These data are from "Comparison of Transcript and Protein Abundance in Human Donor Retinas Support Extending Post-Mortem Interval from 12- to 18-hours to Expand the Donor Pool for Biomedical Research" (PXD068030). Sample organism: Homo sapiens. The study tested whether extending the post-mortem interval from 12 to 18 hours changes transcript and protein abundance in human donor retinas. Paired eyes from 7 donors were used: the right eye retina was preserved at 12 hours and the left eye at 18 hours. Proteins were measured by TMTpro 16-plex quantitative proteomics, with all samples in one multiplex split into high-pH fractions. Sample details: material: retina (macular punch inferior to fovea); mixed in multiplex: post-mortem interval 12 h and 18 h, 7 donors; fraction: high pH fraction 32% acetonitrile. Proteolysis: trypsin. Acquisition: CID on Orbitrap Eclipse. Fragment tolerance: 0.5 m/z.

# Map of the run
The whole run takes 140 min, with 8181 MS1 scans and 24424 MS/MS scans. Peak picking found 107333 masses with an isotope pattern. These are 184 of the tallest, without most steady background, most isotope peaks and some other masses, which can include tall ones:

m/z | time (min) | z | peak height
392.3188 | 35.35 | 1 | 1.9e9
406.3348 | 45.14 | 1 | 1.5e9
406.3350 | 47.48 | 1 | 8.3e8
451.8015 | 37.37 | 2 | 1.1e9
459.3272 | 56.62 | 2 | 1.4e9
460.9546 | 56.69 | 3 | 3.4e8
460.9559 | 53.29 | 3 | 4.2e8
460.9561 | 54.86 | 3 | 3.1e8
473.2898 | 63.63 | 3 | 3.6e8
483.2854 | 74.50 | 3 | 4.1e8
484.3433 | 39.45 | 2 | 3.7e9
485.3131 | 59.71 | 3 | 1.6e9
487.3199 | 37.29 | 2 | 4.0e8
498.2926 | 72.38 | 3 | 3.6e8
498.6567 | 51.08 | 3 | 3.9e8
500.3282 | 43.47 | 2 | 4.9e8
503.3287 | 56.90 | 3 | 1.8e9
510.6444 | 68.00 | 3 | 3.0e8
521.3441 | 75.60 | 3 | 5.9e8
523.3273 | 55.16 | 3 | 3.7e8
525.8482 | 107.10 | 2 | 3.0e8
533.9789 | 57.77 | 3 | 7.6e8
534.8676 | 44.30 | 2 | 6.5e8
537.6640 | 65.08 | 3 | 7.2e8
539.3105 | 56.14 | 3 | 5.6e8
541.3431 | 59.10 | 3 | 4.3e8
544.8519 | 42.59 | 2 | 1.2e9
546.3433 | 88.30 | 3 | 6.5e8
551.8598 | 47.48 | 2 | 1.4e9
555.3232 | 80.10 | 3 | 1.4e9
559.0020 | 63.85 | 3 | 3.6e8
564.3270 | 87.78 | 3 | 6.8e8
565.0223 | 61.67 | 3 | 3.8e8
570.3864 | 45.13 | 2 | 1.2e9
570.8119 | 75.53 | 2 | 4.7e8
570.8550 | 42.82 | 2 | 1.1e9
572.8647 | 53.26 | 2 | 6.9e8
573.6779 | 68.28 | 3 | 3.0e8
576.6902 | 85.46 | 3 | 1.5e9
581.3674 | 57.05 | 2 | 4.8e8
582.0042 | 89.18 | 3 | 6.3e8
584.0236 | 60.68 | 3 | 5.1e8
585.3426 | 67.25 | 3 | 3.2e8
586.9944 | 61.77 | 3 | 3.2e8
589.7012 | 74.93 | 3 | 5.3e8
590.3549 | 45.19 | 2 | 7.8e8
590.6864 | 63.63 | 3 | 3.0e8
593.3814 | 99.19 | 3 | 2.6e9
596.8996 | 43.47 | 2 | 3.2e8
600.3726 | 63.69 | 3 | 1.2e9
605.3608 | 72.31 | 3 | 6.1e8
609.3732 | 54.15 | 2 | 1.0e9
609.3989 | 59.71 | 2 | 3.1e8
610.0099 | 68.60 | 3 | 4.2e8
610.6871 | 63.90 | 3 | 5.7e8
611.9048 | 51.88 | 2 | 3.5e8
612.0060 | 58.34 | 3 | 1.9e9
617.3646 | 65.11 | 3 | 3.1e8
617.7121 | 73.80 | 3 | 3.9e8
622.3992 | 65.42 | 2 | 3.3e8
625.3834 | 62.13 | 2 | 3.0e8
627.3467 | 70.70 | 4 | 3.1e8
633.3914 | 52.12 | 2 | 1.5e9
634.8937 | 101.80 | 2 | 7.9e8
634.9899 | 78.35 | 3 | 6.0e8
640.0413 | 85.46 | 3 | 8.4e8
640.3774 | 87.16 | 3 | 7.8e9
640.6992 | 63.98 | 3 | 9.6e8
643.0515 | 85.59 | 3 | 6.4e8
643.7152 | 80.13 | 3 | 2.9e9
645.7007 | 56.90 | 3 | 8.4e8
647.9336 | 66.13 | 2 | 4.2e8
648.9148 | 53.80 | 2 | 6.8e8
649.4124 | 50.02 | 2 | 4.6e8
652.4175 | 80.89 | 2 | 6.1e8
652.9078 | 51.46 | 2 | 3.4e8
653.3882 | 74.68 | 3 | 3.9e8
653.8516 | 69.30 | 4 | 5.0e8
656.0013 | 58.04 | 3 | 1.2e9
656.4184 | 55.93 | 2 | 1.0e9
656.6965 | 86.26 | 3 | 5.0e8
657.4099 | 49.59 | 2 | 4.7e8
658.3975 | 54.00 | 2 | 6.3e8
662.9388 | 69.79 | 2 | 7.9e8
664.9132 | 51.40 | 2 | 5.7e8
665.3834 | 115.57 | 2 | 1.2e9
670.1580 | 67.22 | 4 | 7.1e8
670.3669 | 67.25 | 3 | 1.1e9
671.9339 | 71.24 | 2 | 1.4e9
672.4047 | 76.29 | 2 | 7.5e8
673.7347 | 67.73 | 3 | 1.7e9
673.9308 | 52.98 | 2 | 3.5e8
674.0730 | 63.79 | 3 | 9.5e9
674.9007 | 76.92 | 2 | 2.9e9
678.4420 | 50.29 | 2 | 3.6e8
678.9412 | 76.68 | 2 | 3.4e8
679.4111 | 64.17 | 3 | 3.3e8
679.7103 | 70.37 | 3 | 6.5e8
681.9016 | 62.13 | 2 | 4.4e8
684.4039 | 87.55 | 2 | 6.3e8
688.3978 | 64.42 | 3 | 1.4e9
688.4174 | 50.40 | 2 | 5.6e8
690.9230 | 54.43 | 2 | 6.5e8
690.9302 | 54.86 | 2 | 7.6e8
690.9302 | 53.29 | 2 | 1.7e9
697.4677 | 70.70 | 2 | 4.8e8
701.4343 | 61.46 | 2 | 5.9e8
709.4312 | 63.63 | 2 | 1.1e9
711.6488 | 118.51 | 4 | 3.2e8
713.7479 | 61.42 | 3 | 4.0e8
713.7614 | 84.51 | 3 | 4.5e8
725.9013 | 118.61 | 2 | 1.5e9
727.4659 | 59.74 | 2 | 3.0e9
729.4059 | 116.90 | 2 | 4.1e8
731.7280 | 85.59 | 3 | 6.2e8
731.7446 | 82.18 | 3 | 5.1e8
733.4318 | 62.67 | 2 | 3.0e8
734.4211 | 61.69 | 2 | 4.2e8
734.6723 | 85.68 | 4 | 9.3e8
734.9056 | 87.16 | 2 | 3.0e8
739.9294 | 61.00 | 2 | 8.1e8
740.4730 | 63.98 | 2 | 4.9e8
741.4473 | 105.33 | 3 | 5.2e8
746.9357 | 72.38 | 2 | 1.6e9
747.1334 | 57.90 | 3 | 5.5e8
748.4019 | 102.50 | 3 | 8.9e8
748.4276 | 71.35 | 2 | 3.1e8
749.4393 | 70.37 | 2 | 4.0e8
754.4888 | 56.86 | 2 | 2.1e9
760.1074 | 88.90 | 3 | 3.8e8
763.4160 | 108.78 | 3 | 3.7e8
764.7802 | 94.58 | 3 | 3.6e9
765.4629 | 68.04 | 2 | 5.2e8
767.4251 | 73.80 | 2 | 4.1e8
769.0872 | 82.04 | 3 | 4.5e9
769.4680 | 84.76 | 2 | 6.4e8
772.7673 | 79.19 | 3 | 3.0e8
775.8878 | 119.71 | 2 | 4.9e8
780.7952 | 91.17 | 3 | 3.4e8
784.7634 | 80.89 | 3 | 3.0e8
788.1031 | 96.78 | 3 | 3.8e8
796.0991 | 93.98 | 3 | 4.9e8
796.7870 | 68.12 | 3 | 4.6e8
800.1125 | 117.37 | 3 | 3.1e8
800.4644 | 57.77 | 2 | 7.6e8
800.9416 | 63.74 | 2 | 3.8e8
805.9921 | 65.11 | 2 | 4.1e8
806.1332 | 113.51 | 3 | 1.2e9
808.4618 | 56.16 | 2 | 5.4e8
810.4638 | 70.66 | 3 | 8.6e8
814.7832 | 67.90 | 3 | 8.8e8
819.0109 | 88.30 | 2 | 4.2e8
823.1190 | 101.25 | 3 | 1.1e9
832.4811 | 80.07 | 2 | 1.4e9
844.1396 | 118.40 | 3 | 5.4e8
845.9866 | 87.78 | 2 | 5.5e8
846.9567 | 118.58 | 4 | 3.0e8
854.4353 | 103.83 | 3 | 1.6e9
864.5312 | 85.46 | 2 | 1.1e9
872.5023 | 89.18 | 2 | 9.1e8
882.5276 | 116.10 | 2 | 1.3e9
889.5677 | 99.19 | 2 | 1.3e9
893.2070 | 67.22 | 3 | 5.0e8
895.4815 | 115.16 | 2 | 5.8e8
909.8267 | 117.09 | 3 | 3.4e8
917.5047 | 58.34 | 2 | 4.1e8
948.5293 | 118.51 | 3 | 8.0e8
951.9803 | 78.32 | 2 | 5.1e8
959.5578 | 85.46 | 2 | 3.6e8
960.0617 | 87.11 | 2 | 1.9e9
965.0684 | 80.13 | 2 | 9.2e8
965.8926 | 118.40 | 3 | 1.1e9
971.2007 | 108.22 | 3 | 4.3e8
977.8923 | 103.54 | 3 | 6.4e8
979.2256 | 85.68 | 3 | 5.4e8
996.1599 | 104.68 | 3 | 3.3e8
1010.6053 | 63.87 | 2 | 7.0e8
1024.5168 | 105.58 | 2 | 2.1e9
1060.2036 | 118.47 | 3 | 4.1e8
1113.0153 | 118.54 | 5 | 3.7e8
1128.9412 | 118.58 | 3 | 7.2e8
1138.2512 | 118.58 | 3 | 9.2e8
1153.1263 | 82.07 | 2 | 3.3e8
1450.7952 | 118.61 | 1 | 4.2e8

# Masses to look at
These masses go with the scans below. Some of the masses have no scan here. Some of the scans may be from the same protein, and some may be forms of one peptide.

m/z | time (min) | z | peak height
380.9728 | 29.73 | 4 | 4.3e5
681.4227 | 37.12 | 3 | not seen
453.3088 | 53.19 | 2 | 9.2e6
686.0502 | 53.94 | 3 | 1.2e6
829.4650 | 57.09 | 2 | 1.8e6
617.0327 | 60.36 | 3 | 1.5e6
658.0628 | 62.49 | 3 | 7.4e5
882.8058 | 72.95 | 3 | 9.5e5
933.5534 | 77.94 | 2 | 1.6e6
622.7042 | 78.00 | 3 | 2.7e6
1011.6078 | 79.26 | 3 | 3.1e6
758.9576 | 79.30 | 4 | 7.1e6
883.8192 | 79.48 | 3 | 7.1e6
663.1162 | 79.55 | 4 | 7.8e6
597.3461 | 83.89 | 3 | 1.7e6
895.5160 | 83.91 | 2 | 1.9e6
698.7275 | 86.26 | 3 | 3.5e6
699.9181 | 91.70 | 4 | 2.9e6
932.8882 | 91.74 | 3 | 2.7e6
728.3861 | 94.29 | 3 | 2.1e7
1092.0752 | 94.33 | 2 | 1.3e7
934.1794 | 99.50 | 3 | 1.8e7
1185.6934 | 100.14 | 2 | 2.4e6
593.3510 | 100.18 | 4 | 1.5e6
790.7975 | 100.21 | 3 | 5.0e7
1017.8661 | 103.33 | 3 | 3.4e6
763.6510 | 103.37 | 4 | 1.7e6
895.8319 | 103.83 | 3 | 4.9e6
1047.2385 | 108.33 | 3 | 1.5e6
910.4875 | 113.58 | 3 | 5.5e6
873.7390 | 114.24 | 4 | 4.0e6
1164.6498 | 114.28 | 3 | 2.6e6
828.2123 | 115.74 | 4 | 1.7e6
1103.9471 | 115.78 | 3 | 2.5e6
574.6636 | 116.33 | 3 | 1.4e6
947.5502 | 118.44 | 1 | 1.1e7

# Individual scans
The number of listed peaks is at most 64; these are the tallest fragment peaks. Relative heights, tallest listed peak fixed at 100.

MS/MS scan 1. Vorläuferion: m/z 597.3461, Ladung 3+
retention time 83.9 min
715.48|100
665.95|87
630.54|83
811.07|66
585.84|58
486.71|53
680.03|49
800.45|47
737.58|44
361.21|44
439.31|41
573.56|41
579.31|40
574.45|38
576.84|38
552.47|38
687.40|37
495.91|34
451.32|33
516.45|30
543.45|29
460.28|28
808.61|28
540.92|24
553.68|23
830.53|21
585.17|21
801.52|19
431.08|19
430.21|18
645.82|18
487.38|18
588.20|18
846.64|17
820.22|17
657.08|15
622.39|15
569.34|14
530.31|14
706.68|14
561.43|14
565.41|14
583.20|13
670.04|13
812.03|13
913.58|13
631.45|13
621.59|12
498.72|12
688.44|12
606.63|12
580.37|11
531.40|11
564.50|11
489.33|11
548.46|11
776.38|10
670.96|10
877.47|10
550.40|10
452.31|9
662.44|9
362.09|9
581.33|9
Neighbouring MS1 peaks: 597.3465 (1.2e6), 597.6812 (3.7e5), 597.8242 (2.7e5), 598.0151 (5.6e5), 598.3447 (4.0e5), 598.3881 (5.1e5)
Best hit: (+304.21)-QQTNTLLNLVWR [99%]
Assignments:
y2 361.21
y3 460.28
y5 687.40
y6 800.45
y7 913.58
b2 561.43
b3 662.44
b4 776.38
b5 877.47
b6 2+ 495.91
b7 2+ 552.47
b9 2+ 665.95
b10 2+ 715.48
b11 2+ 808.61
y2 M+1 362.09
y5 M+1 688.44
y6 M+1 801.52

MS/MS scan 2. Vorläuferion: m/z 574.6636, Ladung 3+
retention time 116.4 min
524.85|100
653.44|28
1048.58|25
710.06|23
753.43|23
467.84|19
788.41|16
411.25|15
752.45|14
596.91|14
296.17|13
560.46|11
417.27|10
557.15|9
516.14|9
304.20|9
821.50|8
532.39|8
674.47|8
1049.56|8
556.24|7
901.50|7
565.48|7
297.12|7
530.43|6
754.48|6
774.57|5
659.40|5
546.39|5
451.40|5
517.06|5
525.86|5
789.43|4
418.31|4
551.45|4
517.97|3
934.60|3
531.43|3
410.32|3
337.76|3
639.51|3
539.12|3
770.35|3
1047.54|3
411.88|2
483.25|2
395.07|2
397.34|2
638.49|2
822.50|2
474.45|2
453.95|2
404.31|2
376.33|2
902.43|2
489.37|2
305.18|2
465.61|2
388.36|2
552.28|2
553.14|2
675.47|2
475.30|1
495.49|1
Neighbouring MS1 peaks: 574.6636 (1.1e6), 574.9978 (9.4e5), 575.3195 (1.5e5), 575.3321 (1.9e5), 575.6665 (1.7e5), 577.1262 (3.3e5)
Best hit: (+304.21)-LQQFIEELLER [99%]
Assignments:
y2 304.20
y3 417.27
y4 530.43
y5 659.40
y6 788.41
y7 901.50
y7 2+ 451.40
y8 1048.58
y8 2+ 524.85
b2 546.39
b3 674.47
b4 821.50
b4 2+ 411.25
b5 934.60
b5 2+ 467.84
b6 2+ 532.39
b7 2+ 596.91
b9 2+ 710.06
b10 2+ 774.57
y4 M+1 531.43
b3 M+1 675.47
y6 M+1 789.43
b4 M+1 822.50
y7 M+1 902.43
y8 M+1 1049.56

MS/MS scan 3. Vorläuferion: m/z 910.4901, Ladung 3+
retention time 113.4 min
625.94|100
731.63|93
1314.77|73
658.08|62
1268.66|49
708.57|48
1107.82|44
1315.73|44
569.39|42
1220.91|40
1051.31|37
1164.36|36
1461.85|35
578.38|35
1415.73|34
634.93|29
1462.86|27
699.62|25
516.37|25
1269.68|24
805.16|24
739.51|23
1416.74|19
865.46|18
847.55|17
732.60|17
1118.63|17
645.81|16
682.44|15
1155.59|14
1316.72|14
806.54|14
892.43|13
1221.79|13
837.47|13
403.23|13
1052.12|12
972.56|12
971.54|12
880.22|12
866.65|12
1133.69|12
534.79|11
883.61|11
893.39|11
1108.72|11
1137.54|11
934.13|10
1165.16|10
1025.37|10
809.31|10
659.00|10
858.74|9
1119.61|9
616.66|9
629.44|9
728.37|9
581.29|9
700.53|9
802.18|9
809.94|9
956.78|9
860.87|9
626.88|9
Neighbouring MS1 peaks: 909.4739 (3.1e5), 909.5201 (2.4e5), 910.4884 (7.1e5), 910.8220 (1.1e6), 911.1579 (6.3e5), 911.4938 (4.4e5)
Best hit: (+304.21)-EFTGSQNSIFPVFDNLLLLDR [99%]
Assignments:
y3 403.23
y4 516.37
y5 629.44
y8 971.54
y9 1118.63
y11 1314.77
y11 2+ 658.08
y12 1461.85
y12 2+ 731.63
b2 581.29
b3 682.44
b4 739.51
b8 1155.59
b8 2+ 578.38
b9 1268.66
b10 1415.73
b10 2+ 708.57
b12 2+ 806.54
b16 2+ 1051.31
b17 2+ 1107.82
b18 2+ 1164.36
b19 2+ 1220.91
b8-H2O 1137.54
b10-H2O 2+ 699.62
y9 M+1 1119.61
b9 M+1 1269.68
y11 M+1 1315.73
b10 M+1 1416.74
y12 M+1 1462.86

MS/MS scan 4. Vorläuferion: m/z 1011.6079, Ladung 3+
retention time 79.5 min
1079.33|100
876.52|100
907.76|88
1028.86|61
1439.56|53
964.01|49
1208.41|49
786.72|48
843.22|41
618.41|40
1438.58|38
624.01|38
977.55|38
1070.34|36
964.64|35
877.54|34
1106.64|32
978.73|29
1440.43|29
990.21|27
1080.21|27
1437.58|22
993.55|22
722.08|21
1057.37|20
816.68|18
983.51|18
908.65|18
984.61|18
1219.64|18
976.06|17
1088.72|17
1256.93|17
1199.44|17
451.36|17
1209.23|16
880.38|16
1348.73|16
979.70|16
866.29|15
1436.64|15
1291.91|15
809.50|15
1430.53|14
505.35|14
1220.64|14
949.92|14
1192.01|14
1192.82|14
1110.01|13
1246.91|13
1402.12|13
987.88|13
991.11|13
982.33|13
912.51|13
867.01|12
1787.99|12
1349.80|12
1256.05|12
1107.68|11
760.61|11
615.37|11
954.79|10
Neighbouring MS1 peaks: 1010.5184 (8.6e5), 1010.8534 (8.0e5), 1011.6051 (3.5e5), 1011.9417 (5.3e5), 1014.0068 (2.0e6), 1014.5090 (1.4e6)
Best hit: (+304.21)-SLLPVK(+304.21)PVEIEIETPEQAK(+304.21) [99%]
Assignments:
y1 451.36
y5 876.52
y6 977.55
y7 1106.64
y8 1219.64
y9 1348.73
y14 2+ 1110.01
y16 2+ 1208.41
b2 505.35
b3 618.41
b6 1246.91
b6 2+ 624.01
b8 2+ 722.08
b9 2+ 786.72
b10 2+ 843.22
b11 2+ 907.76
b12 2+ 964.01
b13 2+ 1028.86
b14 2+ 1079.33
b16 2+ 1192.01
b18 2+ 1291.91
y16-H2O 2+ 1199.44
b14-H2O 2+ 1070.34
y5 M+1 877.54
y6 M+1 978.73
y7 M+1 1107.68
y8 M+1 1220.64
y9 M+1 1349.80

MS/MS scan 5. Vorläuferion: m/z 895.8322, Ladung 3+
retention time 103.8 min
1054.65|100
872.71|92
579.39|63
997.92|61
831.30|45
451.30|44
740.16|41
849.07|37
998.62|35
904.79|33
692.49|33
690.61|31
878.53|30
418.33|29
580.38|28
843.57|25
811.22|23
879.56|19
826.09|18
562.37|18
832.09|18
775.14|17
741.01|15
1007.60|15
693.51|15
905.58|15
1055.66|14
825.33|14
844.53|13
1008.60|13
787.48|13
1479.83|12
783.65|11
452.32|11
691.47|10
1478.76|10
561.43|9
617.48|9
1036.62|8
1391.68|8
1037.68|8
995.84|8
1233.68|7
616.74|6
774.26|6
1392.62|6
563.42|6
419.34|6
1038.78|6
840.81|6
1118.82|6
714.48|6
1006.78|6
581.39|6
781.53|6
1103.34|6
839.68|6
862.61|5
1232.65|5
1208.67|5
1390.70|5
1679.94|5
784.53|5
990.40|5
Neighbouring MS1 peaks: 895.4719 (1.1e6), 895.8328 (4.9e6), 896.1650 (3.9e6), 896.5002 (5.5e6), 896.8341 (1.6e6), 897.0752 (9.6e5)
Best hit: (+304.21)-LPAGAEPYEFVSLEWLQK(+304.21) [99%]
Assignments:
y1 451.30
y2 579.39
y3 692.49
y4 878.53
y5 1007.60
b1 418.33
b5 714.48
b6 843.57
b9 1232.65
b9 2+ 616.74
b10 2+ 690.61
b11 1478.76
b11 2+ 740.16
b12 2+ 783.65
b14 2+ 904.79
b15 2+ 997.92
y2-H2O 561.43
y2-NH3 562.37
b13-H2O 2+ 831.30
b1 M+1 419.34
y1 M+1 452.32
y2-NH3 M+1 563.42
y2 M+1 580.38
y3 M+1 693.51
b6 M+1 844.53
y4 M+1 879.56

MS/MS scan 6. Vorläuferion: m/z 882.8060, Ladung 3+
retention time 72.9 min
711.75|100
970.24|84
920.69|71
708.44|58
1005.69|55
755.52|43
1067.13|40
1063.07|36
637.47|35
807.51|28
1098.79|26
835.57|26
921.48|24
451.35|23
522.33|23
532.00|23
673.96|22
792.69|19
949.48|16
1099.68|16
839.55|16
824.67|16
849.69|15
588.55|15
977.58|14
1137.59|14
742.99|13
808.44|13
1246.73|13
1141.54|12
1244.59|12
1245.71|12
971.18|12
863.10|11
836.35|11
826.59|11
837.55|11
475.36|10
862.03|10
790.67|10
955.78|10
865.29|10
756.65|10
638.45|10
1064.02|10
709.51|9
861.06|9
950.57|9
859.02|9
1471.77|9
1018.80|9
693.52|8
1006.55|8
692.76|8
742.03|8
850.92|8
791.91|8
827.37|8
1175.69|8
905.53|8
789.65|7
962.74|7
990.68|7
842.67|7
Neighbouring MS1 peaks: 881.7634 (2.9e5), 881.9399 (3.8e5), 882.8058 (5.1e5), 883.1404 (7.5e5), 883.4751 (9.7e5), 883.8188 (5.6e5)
Best hit: (+304.21)-AYC(+57.02)HILLGNYC(+57.02)VAVADAK(+304.21) [99%]
Assignments:
y1 451.35
y2 522.33
y3 637.47
y4 708.44
y5 807.51
y7 977.58
y8 1137.59
y11 1471.77
y13 2+ 849.69
b5 949.48
b5 2+ 475.36
b6 2+ 532.00
b7 1175.69
b7 2+ 588.55
b9 2+ 673.96
b10 2+ 755.52
b11 2+ 835.57
b13 2+ 920.69
b14 2+ 970.24
b15 2+ 1005.69
b16 2+ 1063.07
b17 2+ 1098.79
b11-H2O 2+ 826.59
y3 M+1 638.45
y4 M+1 709.51
b5 M+1 950.57

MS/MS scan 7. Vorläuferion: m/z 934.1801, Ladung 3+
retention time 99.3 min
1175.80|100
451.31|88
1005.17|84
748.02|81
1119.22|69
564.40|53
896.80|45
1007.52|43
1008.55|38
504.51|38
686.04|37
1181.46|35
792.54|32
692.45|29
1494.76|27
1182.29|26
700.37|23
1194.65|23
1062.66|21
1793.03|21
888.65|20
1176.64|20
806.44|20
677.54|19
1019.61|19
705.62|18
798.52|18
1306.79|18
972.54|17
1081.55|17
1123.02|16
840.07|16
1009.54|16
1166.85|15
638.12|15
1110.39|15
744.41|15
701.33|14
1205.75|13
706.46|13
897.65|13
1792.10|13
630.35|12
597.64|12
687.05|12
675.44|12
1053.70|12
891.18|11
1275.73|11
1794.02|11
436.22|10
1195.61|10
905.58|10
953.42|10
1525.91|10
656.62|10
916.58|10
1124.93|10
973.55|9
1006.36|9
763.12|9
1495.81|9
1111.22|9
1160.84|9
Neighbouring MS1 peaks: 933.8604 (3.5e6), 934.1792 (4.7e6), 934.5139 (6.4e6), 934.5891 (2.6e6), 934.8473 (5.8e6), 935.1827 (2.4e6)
Best hit: (+304.21)-MC(+57.02)PIFQISNVTGENLDLLK(+304.21) [99%]
Assignments:
y1 451.31
y2 564.40
y3 677.54
y4 792.54
y5 905.58
y6 1019.61
y8 1205.75
y9 1306.79
b1 436.22
b4 806.44
b5 953.42
b6 1081.55
b7 1194.65
b10 1494.76
b10 2+ 748.02
b11 2+ 798.52
b15 2+ 1005.17
b16 2+ 1062.66
b17 2+ 1119.22
b18 2+ 1175.80
y5-NH3 888.65
b16-H2O 2+ 1053.70
b18-H2O 2+ 1166.85
b7 M+1 1195.61
b10 M+1 1495.81

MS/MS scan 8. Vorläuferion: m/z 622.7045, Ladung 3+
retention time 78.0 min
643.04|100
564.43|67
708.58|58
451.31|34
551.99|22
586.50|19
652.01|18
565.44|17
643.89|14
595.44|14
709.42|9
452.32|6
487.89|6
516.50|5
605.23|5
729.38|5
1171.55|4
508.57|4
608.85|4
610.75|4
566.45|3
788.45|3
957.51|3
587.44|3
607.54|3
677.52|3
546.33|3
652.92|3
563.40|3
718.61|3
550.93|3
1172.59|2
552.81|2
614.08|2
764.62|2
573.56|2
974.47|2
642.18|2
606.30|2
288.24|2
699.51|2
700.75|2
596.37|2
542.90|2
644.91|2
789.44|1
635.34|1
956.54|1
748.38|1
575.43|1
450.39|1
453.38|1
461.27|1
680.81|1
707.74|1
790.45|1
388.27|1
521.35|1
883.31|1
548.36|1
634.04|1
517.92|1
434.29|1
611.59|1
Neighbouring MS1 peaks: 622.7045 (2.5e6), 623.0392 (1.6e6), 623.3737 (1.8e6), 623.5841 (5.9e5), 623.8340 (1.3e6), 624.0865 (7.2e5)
Best hit: (+304.21)-ESPGLWGASILK(+304.21) [99%]
Assignments:
y1 451.31
y2 564.43
y3 677.52
y4 764.62
b5 788.45
b6 974.47
b6 2+ 487.89
b7 2+ 516.50
b8 2+ 551.99
b9 2+ 595.44
b10 2+ 652.01
b11 2+ 708.58
y2-H2O 546.33
b9-H2O 1171.55
b9-H2O 2+ 586.50
b10-H2O 2+ 643.04
y1 M+1 452.32
y2 M+1 565.44
b5 M+1 789.44
b9-H2O M+1 1172.59

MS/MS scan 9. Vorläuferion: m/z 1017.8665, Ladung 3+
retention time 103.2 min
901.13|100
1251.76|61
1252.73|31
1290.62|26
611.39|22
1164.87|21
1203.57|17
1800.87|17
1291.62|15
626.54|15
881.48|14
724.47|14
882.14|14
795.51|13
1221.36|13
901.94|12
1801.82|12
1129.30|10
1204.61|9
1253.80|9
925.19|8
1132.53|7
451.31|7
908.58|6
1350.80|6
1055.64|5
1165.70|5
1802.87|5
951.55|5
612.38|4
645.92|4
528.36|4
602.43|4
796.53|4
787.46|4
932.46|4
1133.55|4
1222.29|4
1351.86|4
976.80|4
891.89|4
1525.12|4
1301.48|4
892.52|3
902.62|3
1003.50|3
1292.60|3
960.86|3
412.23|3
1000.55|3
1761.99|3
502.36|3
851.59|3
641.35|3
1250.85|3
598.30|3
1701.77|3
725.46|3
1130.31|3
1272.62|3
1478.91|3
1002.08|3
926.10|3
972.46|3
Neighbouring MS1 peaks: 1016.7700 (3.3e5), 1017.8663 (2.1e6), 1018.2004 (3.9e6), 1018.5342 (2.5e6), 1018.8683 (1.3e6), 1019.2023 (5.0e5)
Best hit: (+304.21)-FYDMAAEASPDAQVPVFLALC(+57.02)K(+304.21) [99%]
Assignments:
y1 451.31
y2 611.39
y3 724.47
y4 795.51
y5 908.58
y6 1055.64
y6 2+ 528.36
y8 1251.76
y8 2+ 626.54
y9 1350.80
y10 1478.91
y13 1761.99
y13 2+ 881.48
y14 2+ 925.19
b5 932.46
b6 1003.50
b7 1132.53
b8 1203.57
b9 1290.62
b12 2+ 787.46
b13 1701.77
b13 2+ 851.59
b14 1800.87
b14 2+ 901.13
b18 2+ 1129.30
b19 2+ 1164.87
b20 2+ 1221.36
y15-H2O 2+ 951.55
b9-H2O 1272.62
b14-H2O 2+ 891.89
y2 M+1 612.38
y3 M+1 725.46
y4 M+1 796.53
b7 M+1 1133.55
b8 M+1 1204.61
y8 M+1 1252.73
b9 M+1 1291.62
y9 M+1 1351.86
b14 M+1 1801.82

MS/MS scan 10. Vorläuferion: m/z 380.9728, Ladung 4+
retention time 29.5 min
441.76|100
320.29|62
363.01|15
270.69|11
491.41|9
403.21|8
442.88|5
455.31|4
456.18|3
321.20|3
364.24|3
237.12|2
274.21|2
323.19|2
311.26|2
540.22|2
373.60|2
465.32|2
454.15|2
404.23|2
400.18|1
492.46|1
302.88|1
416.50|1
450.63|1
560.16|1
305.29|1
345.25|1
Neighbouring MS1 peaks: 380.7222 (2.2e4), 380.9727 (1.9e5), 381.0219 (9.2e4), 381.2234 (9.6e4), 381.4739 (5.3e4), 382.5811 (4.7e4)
Best hit: unidentified

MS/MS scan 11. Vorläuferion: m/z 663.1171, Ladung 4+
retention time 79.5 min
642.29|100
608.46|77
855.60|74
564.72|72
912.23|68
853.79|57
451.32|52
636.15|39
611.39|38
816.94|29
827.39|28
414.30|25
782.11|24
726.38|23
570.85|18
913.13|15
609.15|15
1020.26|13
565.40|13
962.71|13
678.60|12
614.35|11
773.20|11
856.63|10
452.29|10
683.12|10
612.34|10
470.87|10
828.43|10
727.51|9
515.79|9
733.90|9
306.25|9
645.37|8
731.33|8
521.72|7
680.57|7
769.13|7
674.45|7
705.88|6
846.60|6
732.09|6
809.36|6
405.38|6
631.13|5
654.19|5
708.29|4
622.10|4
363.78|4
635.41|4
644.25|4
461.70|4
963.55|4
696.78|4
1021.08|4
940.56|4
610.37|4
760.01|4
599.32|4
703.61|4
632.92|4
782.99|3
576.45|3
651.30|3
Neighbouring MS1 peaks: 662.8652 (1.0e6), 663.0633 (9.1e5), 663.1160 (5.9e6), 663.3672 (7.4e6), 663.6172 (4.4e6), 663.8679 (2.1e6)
Best hit: (+304.21)-K(+304.21)IGDEYFTFITDC(+57.02)K(+304.21) [99%]
Assignments:
y1 451.32
y2 611.39
y2 2+ 306.25
y3 726.38
y4 827.39
y4 2+ 414.30
y5 940.56
y5 2+ 470.87
b5 2+ 576.45
b7 2+ 731.33
b8 2+ 782.11
b9 2+ 855.60
b10 2+ 912.23
b11 2+ 962.71
b12 2+ 1020.26
y3-H2O 708.29
y4-H2O 809.36
b8-H2O 2+ 773.20
y1 M+1 452.29
y2 M+1 612.34
y3 M+1 727.51
y4 M+1 828.43

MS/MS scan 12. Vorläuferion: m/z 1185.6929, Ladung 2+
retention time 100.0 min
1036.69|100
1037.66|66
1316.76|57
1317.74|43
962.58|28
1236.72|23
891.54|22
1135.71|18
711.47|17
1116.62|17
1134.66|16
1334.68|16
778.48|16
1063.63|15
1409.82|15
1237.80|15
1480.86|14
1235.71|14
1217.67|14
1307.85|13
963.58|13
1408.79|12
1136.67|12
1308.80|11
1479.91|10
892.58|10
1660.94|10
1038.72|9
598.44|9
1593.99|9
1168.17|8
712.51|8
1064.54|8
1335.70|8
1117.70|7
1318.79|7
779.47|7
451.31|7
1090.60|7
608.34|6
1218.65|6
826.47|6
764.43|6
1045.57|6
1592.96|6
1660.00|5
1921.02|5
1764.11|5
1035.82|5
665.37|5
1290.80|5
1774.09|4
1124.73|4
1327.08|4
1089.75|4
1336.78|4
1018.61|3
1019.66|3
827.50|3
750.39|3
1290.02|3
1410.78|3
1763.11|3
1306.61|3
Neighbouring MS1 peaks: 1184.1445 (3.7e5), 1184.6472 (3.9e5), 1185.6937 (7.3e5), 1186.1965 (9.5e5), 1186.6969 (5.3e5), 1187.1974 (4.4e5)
Best hit: (+304.21)-SSEGLLATATVPLDLFK(+304.21) [99%]
Assignments:
y2 598.44
y3 711.47
y4 826.47
y6 1036.69
y7 1135.71
y8 1236.72
y9 1307.85
y10 1408.79
y11 1479.91
y12 1592.96
y14 1763.11
b3 608.34
b4 665.37
b5 778.48
b6 891.54
b7 962.58
b8 1063.63
b9 1134.66
b10 1235.71
b11 1334.68
b14 1660.00
y6-H2O 1018.61
y9-NH3 1290.80
b8-H2O 1045.57
b9-H2O 1116.62
b10-H2O 1217.67
b11-H2O 1316.76
a5 750.39
y3 M+1 712.51
b5 M+1 779.47
y4 M+1 827.50
b6 M+1 892.58
b7 M+1 963.58
y6 M+1 1037.66
b8 M+1 1064.54
y7 M+1 1136.67
b10-H2O M+1 1218.65
y8 M+1 1237.80
y9 M+1 1308.80
b11-H2O M+1 1317.74
b11 M+1 1335.70

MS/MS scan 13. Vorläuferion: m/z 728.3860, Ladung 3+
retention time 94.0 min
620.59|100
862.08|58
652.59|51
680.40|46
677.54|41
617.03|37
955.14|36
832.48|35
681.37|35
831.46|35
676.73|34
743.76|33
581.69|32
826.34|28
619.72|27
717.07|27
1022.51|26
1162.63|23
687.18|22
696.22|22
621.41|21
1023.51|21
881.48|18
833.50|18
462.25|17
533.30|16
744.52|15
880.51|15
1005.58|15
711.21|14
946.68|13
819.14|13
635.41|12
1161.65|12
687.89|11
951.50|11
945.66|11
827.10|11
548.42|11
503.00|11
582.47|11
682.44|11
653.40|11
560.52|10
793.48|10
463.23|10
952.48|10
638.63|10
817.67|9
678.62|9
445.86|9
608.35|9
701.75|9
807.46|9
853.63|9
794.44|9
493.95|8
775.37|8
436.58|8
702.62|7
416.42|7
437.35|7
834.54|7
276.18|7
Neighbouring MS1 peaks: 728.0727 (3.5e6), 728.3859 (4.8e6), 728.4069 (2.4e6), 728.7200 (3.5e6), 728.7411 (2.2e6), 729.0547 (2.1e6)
Best hit: (+304.21)-GQETSTNPIASIFAWTR [99%]
Assignments:
y2 276.18
y3 462.25
y4 533.30
y5 680.40
y6 793.48
y7 880.51
y8 951.50
y10 1161.65
y10 2+ 581.69
y11 2+ 638.63
b5 807.46
b7 1022.51
b8 2+ 560.52
b9 2+ 617.03
b10 2+ 652.59
b11 2+ 696.22
b13 2+ 826.34
y6-H2O 775.37
b12-H2O 2+ 743.76
b15-H2O 2+ 945.66
b7 M+1 1023.51

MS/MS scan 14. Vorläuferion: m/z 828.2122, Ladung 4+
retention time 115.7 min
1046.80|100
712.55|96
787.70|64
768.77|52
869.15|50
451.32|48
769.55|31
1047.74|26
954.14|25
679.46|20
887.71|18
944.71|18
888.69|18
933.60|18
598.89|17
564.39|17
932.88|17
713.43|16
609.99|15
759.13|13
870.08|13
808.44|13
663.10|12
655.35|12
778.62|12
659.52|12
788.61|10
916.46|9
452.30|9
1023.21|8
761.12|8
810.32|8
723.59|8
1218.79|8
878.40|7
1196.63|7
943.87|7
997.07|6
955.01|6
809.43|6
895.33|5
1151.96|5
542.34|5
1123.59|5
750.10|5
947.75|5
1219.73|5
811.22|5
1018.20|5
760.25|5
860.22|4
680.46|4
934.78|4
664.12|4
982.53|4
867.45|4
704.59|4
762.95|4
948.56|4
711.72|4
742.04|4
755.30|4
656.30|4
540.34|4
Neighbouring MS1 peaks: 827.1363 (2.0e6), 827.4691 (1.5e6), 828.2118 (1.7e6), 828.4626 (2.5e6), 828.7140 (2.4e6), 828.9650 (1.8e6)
Best hit: (+304.21)-MFDQQEIQVLISGAQVPISLEDLK(+304.21) [99%]
Assignments:
y1 451.32
y2 564.39
y3 679.46
y4 808.44
y8 1218.79
y8 2+ 609.99
y9 2+ 659.52
y11 2+ 759.13
y12 2+ 787.70
y14 2+ 887.71
b7 1196.63
b9 2+ 712.55
b12 2+ 869.15
b14 2+ 932.88
b15 2+ 997.07
b16 2+ 1046.80
y12-H2O 2+ 778.62
y1 M+1 452.30
y3 M+1 680.46
y8 M+1 1219.73

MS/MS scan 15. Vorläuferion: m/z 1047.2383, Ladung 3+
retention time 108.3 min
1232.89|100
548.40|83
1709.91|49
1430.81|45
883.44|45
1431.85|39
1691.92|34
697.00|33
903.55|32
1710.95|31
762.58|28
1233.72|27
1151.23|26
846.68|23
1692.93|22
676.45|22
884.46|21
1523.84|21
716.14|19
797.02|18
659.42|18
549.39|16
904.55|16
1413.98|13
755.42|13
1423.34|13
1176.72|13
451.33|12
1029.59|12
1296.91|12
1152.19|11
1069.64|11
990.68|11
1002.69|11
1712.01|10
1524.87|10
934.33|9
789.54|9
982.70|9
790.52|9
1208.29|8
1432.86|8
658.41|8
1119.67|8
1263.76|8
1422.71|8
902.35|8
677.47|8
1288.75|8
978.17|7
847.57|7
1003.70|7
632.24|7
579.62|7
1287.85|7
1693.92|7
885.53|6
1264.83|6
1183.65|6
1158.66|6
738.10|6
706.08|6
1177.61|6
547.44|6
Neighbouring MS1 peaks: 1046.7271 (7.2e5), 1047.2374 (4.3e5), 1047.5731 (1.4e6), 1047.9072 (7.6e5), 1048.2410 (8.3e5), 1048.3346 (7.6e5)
Best hit: (+304.21)-EDLQISWSFISVPEMAVNIQPK(+304.21) [99%]
Assignments:
y1 451.33
y2 548.40
y3 676.45
y4 789.54
y6 1002.69
y10 1430.81
y10 2+ 716.14
y15 2+ 982.70
b6 990.68
b7 1176.72
b8 1263.76
b9 2+ 706.08
b10 1523.84
b12 1709.91
b16 2+ 1069.64
b19 2+ 1232.89
b20 2+ 1296.91
y3-H2O 658.41
y3-NH3 659.42
b7-H2O 1158.66
b11-H2O 2+ 797.02
b12-H2O 1691.92
b12-H2O 2+ 846.68
y5 or b5 903.55
y3 M+1 677.47
y6 M+1 1003.70
b7 M+1 1177.61
b8 M+1 1264.83
y10 M+1 1431.85
b10 M+1 1524.87
b12-H2O M+1 1692.93
b12 M+1 1710.95

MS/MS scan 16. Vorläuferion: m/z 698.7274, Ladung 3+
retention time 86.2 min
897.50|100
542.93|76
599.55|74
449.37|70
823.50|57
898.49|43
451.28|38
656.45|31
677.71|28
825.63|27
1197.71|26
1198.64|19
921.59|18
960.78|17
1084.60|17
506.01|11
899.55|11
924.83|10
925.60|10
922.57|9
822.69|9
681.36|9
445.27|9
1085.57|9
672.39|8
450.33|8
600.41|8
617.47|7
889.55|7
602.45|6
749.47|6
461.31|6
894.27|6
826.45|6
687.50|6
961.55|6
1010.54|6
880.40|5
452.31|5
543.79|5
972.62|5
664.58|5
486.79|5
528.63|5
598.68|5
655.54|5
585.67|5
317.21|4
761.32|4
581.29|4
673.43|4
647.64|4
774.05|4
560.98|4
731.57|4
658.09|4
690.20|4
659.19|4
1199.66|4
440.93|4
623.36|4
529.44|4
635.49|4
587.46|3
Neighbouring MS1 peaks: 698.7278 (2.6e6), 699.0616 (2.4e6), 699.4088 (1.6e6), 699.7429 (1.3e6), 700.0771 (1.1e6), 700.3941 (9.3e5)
Best hit: (+304.21)-ALLFGDYLPQNIQAAR [99%]
Assignments:
y3 317.21
y4 445.27
y6 672.39
y8 897.50
y8 2+ 449.37
y9 1010.54
y9 2+ 506.01
y10 2+ 587.46
b3 602.45
b4 749.47
b6 921.59
b7 1084.60
b7 2+ 542.93
b8 1197.71
b8 2+ 599.55
b12 2+ 825.63
b13 2+ 889.55
b14 2+ 924.83
b15 2+ 960.78
b4-H2O 731.57
y8 M+1 898.49
b6 M+1 922.57
b7 M+1 1085.57
b8 M+1 1198.64

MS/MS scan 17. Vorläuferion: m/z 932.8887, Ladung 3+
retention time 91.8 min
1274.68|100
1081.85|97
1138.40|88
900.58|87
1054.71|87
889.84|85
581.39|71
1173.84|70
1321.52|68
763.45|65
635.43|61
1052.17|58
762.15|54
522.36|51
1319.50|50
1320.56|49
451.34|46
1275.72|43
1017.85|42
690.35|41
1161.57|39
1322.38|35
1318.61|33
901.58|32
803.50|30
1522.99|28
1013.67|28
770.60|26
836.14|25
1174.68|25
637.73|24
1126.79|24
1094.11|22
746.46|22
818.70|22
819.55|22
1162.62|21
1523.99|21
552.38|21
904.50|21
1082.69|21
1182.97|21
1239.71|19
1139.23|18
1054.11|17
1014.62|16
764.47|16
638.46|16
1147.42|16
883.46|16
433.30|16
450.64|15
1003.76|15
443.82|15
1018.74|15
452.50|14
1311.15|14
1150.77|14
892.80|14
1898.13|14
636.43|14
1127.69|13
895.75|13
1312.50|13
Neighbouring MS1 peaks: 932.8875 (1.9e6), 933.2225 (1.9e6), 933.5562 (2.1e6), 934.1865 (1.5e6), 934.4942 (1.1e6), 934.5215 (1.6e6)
Best hit: (+304.21)-QAADLTQELPSVLLLHQLAK(+304.21) [99%]
Assignments:
y1 451.34
y2 522.36
y3 635.43
y4 763.45
y5 900.58
y6 1013.67
y7 1126.79
y8 1239.71
y11 1522.99
y11 2+ 762.15
y12 2+ 818.70
y16 2+ 1054.11
y18 2+ 1147.42
y19 2+ 1182.97
b1 433.30
b4 690.35
b5 803.50
b6 904.50
b8 1161.57
b9 1274.68
b13 2+ 836.14
b14 2+ 892.80
b16 2+ 1017.85
b17 2+ 1081.85
b18 2+ 1138.40
b19 2+ 1173.84
y4-NH3 746.46
b12-H2O 2+ 770.60
y1 M+1 452.50
y3 M+1 636.43
y4 M+1 764.47
y5 M+1 901.58
y6 M+1 1014.62
y7 M+1 1127.69
b8 M+1 1162.62
b9 M+1 1275.72
y11 M+1 1523.99

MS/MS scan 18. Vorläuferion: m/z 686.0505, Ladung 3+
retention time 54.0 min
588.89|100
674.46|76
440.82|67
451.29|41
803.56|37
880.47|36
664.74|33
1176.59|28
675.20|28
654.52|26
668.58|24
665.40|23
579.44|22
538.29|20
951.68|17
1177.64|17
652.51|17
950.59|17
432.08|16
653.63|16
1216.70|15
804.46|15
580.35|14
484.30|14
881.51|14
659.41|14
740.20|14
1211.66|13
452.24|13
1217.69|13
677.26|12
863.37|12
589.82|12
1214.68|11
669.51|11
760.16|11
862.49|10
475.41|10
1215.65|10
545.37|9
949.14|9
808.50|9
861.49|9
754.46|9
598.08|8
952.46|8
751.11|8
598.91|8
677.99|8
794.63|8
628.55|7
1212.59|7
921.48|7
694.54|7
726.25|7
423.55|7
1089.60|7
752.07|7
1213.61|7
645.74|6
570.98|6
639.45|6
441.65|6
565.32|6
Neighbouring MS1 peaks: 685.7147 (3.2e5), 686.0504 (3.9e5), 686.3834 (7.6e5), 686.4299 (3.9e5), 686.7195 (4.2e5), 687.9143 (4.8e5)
Best hit: (+304.21)-LLQTTNNSPMNSK(+304.21) [99%]
Assignments:
y1 451.29
y2 538.29
y3 652.51
y5 880.47
y5 2+ 440.82
y6 2+ 484.30
b3 659.41
b5 861.49
b7 1089.60
b7 2+ 545.37
b8 1176.59
b8 2+ 588.89
b11 2+ 760.16
b12 2+ 803.56
y5-H2O 862.49
y6-H2O 2+ 475.41
y11-H2O 2+ 754.46
b9-H2O 2+ 628.55
y1 M+1 452.24
y5 M+1 881.51
b8 M+1 1177.64

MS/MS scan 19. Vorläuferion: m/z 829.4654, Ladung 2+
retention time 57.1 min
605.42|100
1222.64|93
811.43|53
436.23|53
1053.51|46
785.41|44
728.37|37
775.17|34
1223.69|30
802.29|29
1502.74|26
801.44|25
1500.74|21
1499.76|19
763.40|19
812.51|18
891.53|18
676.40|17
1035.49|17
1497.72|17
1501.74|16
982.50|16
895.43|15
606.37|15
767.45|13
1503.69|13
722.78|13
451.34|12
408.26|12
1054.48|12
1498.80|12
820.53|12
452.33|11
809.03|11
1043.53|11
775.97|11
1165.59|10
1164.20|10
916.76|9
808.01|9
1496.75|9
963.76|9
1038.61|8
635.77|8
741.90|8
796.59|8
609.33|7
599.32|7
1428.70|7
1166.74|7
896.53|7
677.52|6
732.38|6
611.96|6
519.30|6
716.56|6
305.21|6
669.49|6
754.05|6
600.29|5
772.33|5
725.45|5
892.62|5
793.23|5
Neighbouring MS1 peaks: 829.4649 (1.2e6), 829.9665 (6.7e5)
Best hit: (+304.21)-MPSFGASAPGK(+304.21) [99%]
Assignments:
y1 451.34
y3 605.42
y4 676.40
y5 763.40
y7 891.53
y8 1038.61
y10 1222.64
y10 2+ 611.96
b1 436.23
b4 767.45
b6 895.43
b7 982.50
b8 1053.51
b8-H2O 1035.49
a1 408.26
p-H2O 2+ 820.53
y3 M+1 606.37
y4 M+1 677.52
y7 M+1 892.62
b6 M+1 896.53
b8 M+1 1054.48
y10 M+1 1223.69

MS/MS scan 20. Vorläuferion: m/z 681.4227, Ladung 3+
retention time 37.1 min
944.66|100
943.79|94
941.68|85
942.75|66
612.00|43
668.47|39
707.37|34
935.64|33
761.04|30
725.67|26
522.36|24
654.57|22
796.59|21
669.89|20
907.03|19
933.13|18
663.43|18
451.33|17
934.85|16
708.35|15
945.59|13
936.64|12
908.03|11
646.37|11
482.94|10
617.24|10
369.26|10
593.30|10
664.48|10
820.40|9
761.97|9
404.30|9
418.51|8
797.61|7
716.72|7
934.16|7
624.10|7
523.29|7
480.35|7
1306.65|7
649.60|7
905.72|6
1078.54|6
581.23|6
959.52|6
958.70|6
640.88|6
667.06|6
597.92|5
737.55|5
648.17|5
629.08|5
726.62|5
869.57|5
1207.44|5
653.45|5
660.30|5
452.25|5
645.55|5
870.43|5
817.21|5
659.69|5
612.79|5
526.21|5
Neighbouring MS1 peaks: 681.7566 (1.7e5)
Best hit: (+304.21)-K(+304.21)VQSGNINAAK(+304.21) [99%]
Assignments:
y1 451.33
y2 522.36
y3 593.30
y4 707.37
y5 820.40
y8 1078.54
y10 2+ 653.45
b1 737.55
b1 2+ 369.26
b3 2+ 482.94
b6 2+ 612.00
b7 2+ 668.47
b8 2+ 725.67
b9 2+ 761.04
b10 2+ 796.59
y1 M+1 452.25
y2 M+1 523.29
y4 M+1 708.35

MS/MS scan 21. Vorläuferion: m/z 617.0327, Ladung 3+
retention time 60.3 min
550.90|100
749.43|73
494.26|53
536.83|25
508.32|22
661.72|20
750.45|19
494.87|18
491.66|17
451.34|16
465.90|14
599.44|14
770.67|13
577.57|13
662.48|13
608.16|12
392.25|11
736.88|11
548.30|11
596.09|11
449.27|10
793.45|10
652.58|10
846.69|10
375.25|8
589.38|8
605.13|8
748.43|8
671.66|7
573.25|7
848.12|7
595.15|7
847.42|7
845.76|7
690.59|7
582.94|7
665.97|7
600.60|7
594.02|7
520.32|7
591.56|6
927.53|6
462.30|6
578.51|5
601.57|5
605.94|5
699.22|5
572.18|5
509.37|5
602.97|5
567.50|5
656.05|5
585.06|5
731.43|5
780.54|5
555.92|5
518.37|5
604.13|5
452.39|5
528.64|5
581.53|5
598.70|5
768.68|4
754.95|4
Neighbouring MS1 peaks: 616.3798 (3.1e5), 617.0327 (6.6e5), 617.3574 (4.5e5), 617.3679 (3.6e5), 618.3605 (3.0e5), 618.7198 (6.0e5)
Best hit: (+304.21)-ELFVHGLPGSGK(+304.21) [99%]
Assignments:
y1 451.34
y2 508.32
y5 749.43
y5 2+ 375.25
b4 793.45
b5 2+ 465.90
b6 2+ 494.26
b7 2+ 550.90
b8 2+ 599.44
y5-H2O 731.43
y1 M+1 452.39
y2 M+1 509.37
y5 M+1 750.45

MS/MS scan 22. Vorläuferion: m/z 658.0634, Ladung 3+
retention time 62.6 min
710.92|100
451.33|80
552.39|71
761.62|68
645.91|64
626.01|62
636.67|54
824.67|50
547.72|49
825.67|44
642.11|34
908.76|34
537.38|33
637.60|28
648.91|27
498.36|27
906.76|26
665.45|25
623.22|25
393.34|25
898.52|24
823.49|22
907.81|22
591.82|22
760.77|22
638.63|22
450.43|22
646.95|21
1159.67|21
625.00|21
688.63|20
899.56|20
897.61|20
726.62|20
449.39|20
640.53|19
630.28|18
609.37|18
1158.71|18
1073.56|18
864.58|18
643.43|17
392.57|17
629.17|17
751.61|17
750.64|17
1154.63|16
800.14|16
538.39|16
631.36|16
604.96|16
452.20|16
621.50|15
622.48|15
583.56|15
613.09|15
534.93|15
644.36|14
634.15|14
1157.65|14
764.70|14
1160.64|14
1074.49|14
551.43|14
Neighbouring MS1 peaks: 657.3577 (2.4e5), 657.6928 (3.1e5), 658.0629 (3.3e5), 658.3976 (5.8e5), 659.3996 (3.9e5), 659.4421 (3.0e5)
Best hit: none found

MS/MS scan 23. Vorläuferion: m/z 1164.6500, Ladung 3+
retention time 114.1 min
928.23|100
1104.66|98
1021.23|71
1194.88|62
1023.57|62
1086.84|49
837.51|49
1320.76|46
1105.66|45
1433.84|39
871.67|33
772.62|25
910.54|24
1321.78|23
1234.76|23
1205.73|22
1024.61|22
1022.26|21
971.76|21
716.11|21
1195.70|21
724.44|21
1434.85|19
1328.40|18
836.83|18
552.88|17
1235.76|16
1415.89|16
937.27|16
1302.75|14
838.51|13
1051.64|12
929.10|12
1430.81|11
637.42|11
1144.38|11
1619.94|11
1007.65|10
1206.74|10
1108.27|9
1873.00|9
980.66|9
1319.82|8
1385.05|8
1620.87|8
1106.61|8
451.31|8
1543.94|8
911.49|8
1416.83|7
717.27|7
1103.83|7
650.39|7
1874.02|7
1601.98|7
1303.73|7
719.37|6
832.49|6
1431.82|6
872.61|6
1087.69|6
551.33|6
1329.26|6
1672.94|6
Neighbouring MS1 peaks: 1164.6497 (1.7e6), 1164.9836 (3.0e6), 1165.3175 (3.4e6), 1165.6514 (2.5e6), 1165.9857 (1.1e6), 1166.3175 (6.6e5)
Best hit: (+304.21)-FVC(+57.02)AQLPNPVLESISVIDTPGILSGEK(+304.21) [99%]
Assignments:
y1 451.31
y3 637.42
y4 724.44
y5 837.51
y7 1007.65
y8 1104.66
y8 2+ 552.88
y9 1205.73
y10 1320.76
y11 1433.84
y13 1619.94
b2 551.33
b6 1023.57
b8 1234.76
b10 1430.81
b10 2+ 716.11
b11 1543.94
b11 2+ 772.62
b12 1672.94
b14 1873.00
b14 2+ 937.27
b15 2+ 980.66
b17 2+ 1086.84
b18 2+ 1144.38
b19 2+ 1194.88
b22 2+ 1328.40
b23 2+ 1385.05
y10-H2O 1302.75
y11-H2O 1415.89
y13-H2O 1601.98
b13-H2O 2+ 871.67
b14-H2O 2+ 928.23
b15-H2O 2+ 971.76
b16-H2O 2+ 1021.23
b5 or y15 2+ 910.54
y5 M+1 838.51
b6 M+1 1024.61
y8 M+1 1105.66
y9 M+1 1206.74
b8 M+1 1235.76
y10 M+1 1321.78
b10 M+1 1431.82
y11 M+1 1434.85
y13 M+1 1620.87
b14 M+1 1874.02

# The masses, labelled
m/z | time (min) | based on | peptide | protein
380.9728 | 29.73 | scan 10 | not assigned | -
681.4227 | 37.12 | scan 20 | (+304.21)-K(+304.21)VQSGNINAAK(+304.21) | CCT3
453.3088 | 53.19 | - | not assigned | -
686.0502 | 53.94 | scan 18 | (+304.21)-LLQTTNNSPMNSK(+304.21) | GTPBP1
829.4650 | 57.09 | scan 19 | (+304.21)-MPSFGASAPGK(+304.21) | AHNAK2
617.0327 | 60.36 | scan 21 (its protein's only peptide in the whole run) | (+304.21)-ELFVHGLPGSGK(+304.21) | SLFN5 (or a close relative) (rests on one peptide)
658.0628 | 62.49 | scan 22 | not assigned | -
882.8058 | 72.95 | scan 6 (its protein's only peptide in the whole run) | (+304.21)-AYC(+57.02)HILLGNYC(+57.02)VAVADAK(+304.21) | SUGT1 (rests on one peptide)
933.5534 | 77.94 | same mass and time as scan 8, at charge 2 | (+304.21)-ESPGLWGASILK(+304.21) | AHNAK2
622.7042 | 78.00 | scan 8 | (+304.21)-ESPGLWGASILK(+304.21) | AHNAK2
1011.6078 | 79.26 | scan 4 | (+304.21)-SLLPVK(+304.21)PVEIEIETPEQAK(+304.21) | XPC
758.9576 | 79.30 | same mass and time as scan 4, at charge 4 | (+304.21)-SLLPVK(+304.21)PVEIEIETPEQAK(+304.21) | XPC
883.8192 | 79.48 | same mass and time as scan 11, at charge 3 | (+304.21)-K(+304.21)IGDEYFTFITDC(+57.02)K(+304.21) | CCT3
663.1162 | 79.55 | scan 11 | (+304.21)-K(+304.21)IGDEYFTFITDC(+57.02)K(+304.21) | CCT3
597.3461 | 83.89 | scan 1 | (+304.21)-QQTNTLLNLVWR | UBE3C
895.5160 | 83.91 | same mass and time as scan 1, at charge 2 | (+304.21)-QQTNTLLNLVWR | UBE3C
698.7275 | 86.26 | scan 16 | (+304.21)-ALLFGDYLPQNIQAAR | SEL1L
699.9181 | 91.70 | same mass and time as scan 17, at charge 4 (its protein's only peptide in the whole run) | (+304.21)-QAADLTQELPSVLLLHQLAK(+304.21) | B3GLCT (rests on one peptide)
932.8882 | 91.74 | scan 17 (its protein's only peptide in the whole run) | (+304.21)-QAADLTQELPSVLLLHQLAK(+304.21) | B3GLCT (rests on one peptide)
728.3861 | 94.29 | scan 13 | (+304.21)-GQETSTNPIASIFAWTR | IDH1
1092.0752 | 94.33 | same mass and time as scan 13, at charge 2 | (+304.21)-GQETSTNPIASIFAWTR | IDH1
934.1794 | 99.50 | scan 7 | (+304.21)-MC(+57.02)PIFQISNVTGENLDLLK(+304.21) | GTPBP1
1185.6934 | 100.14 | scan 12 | (+304.21)-SSEGLLATATVPLDLFK(+304.21) | C2CD2
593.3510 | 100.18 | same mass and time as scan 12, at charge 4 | (+304.21)-SSEGLLATATVPLDLFK(+304.21) | C2CD2
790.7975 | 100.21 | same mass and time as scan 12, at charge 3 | (+304.21)-SSEGLLATATVPLDLFK(+304.21) | C2CD2
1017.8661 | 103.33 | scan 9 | (+304.21)-FYDMAAEASPDAQVPVFLALC(+57.02)K(+304.21) | SEL1L
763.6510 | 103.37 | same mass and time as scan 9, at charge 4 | (+304.21)-FYDMAAEASPDAQVPVFLALC(+57.02)K(+304.21) | SEL1L
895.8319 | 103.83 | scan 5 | (+304.21)-LPAGAEPYEFVSLEWLQK(+304.21) | USP48
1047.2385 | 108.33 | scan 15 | (+304.21)-EDLQISWSFISVPEMAVNIQPK(+304.21) | C2CD2
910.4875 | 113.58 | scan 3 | (+304.21)-EFTGSQNSIFPVFDNLLLLDR | VPS33A
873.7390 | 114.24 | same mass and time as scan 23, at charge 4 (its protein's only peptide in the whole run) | (+304.21)-FVC(+57.02)AQLPNPVLESISVIDTPGILSGEK(+304.21) | EHD3 (rests on one peptide)
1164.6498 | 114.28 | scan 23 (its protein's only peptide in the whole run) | (+304.21)-FVC(+57.02)AQLPNPVLESISVIDTPGILSGEK(+304.21) | EHD3 (rests on one peptide)
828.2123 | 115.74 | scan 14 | (+304.21)-MFDQQEIQVLISGAQVPISLEDLK(+304.21) | UBE3C
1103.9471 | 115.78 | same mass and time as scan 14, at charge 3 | (+304.21)-MFDQQEIQVLISGAQVPISLEDLK(+304.21) | UBE3C
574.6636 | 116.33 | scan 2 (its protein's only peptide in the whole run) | (+304.21)-LQQFIEELLER | FBXO41 (rests on one peptide)
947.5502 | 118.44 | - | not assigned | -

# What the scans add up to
- Scans 1 and 14: 2 peptides of Ubiquitin-protein ligase E3C (UBE3C, Q15386). These scans cover residues 403-414 and 954-977 of its 1083 residues.
- Scans 7 and 18: 2 peptides of GTP-binding protein 1 (GTPBP1, O00178). These scans cover residues 359-377 and 573-585 of its 669 residues.
- Scans 8 and 19: 2 peptides of Protein AHNAK2 (AHNAK2, Q8IVF2). These scans cover residues 1170-1180 and 5427-5438 of its 5795 residues.
- Scans 9 and 16: 2 peptides of Protein sel-1 homolog 1 (SEL1L, Q9UBV2). These scans cover residues 228-243 and 690-711 of its 794 residues.
- Scans 11 and 20: 2 peptides of T-complex protein 1 subunit gamma (CCT3, P49368). These scans cover residues 21-31 and 354-367 of its 545 residues.
- Scans 12 and 15: 2 peptides of C2 domain-containing protein 2 (C2CD2, Q9Y426). These scans cover residues 174-195 and 337-353 of its 696 residues.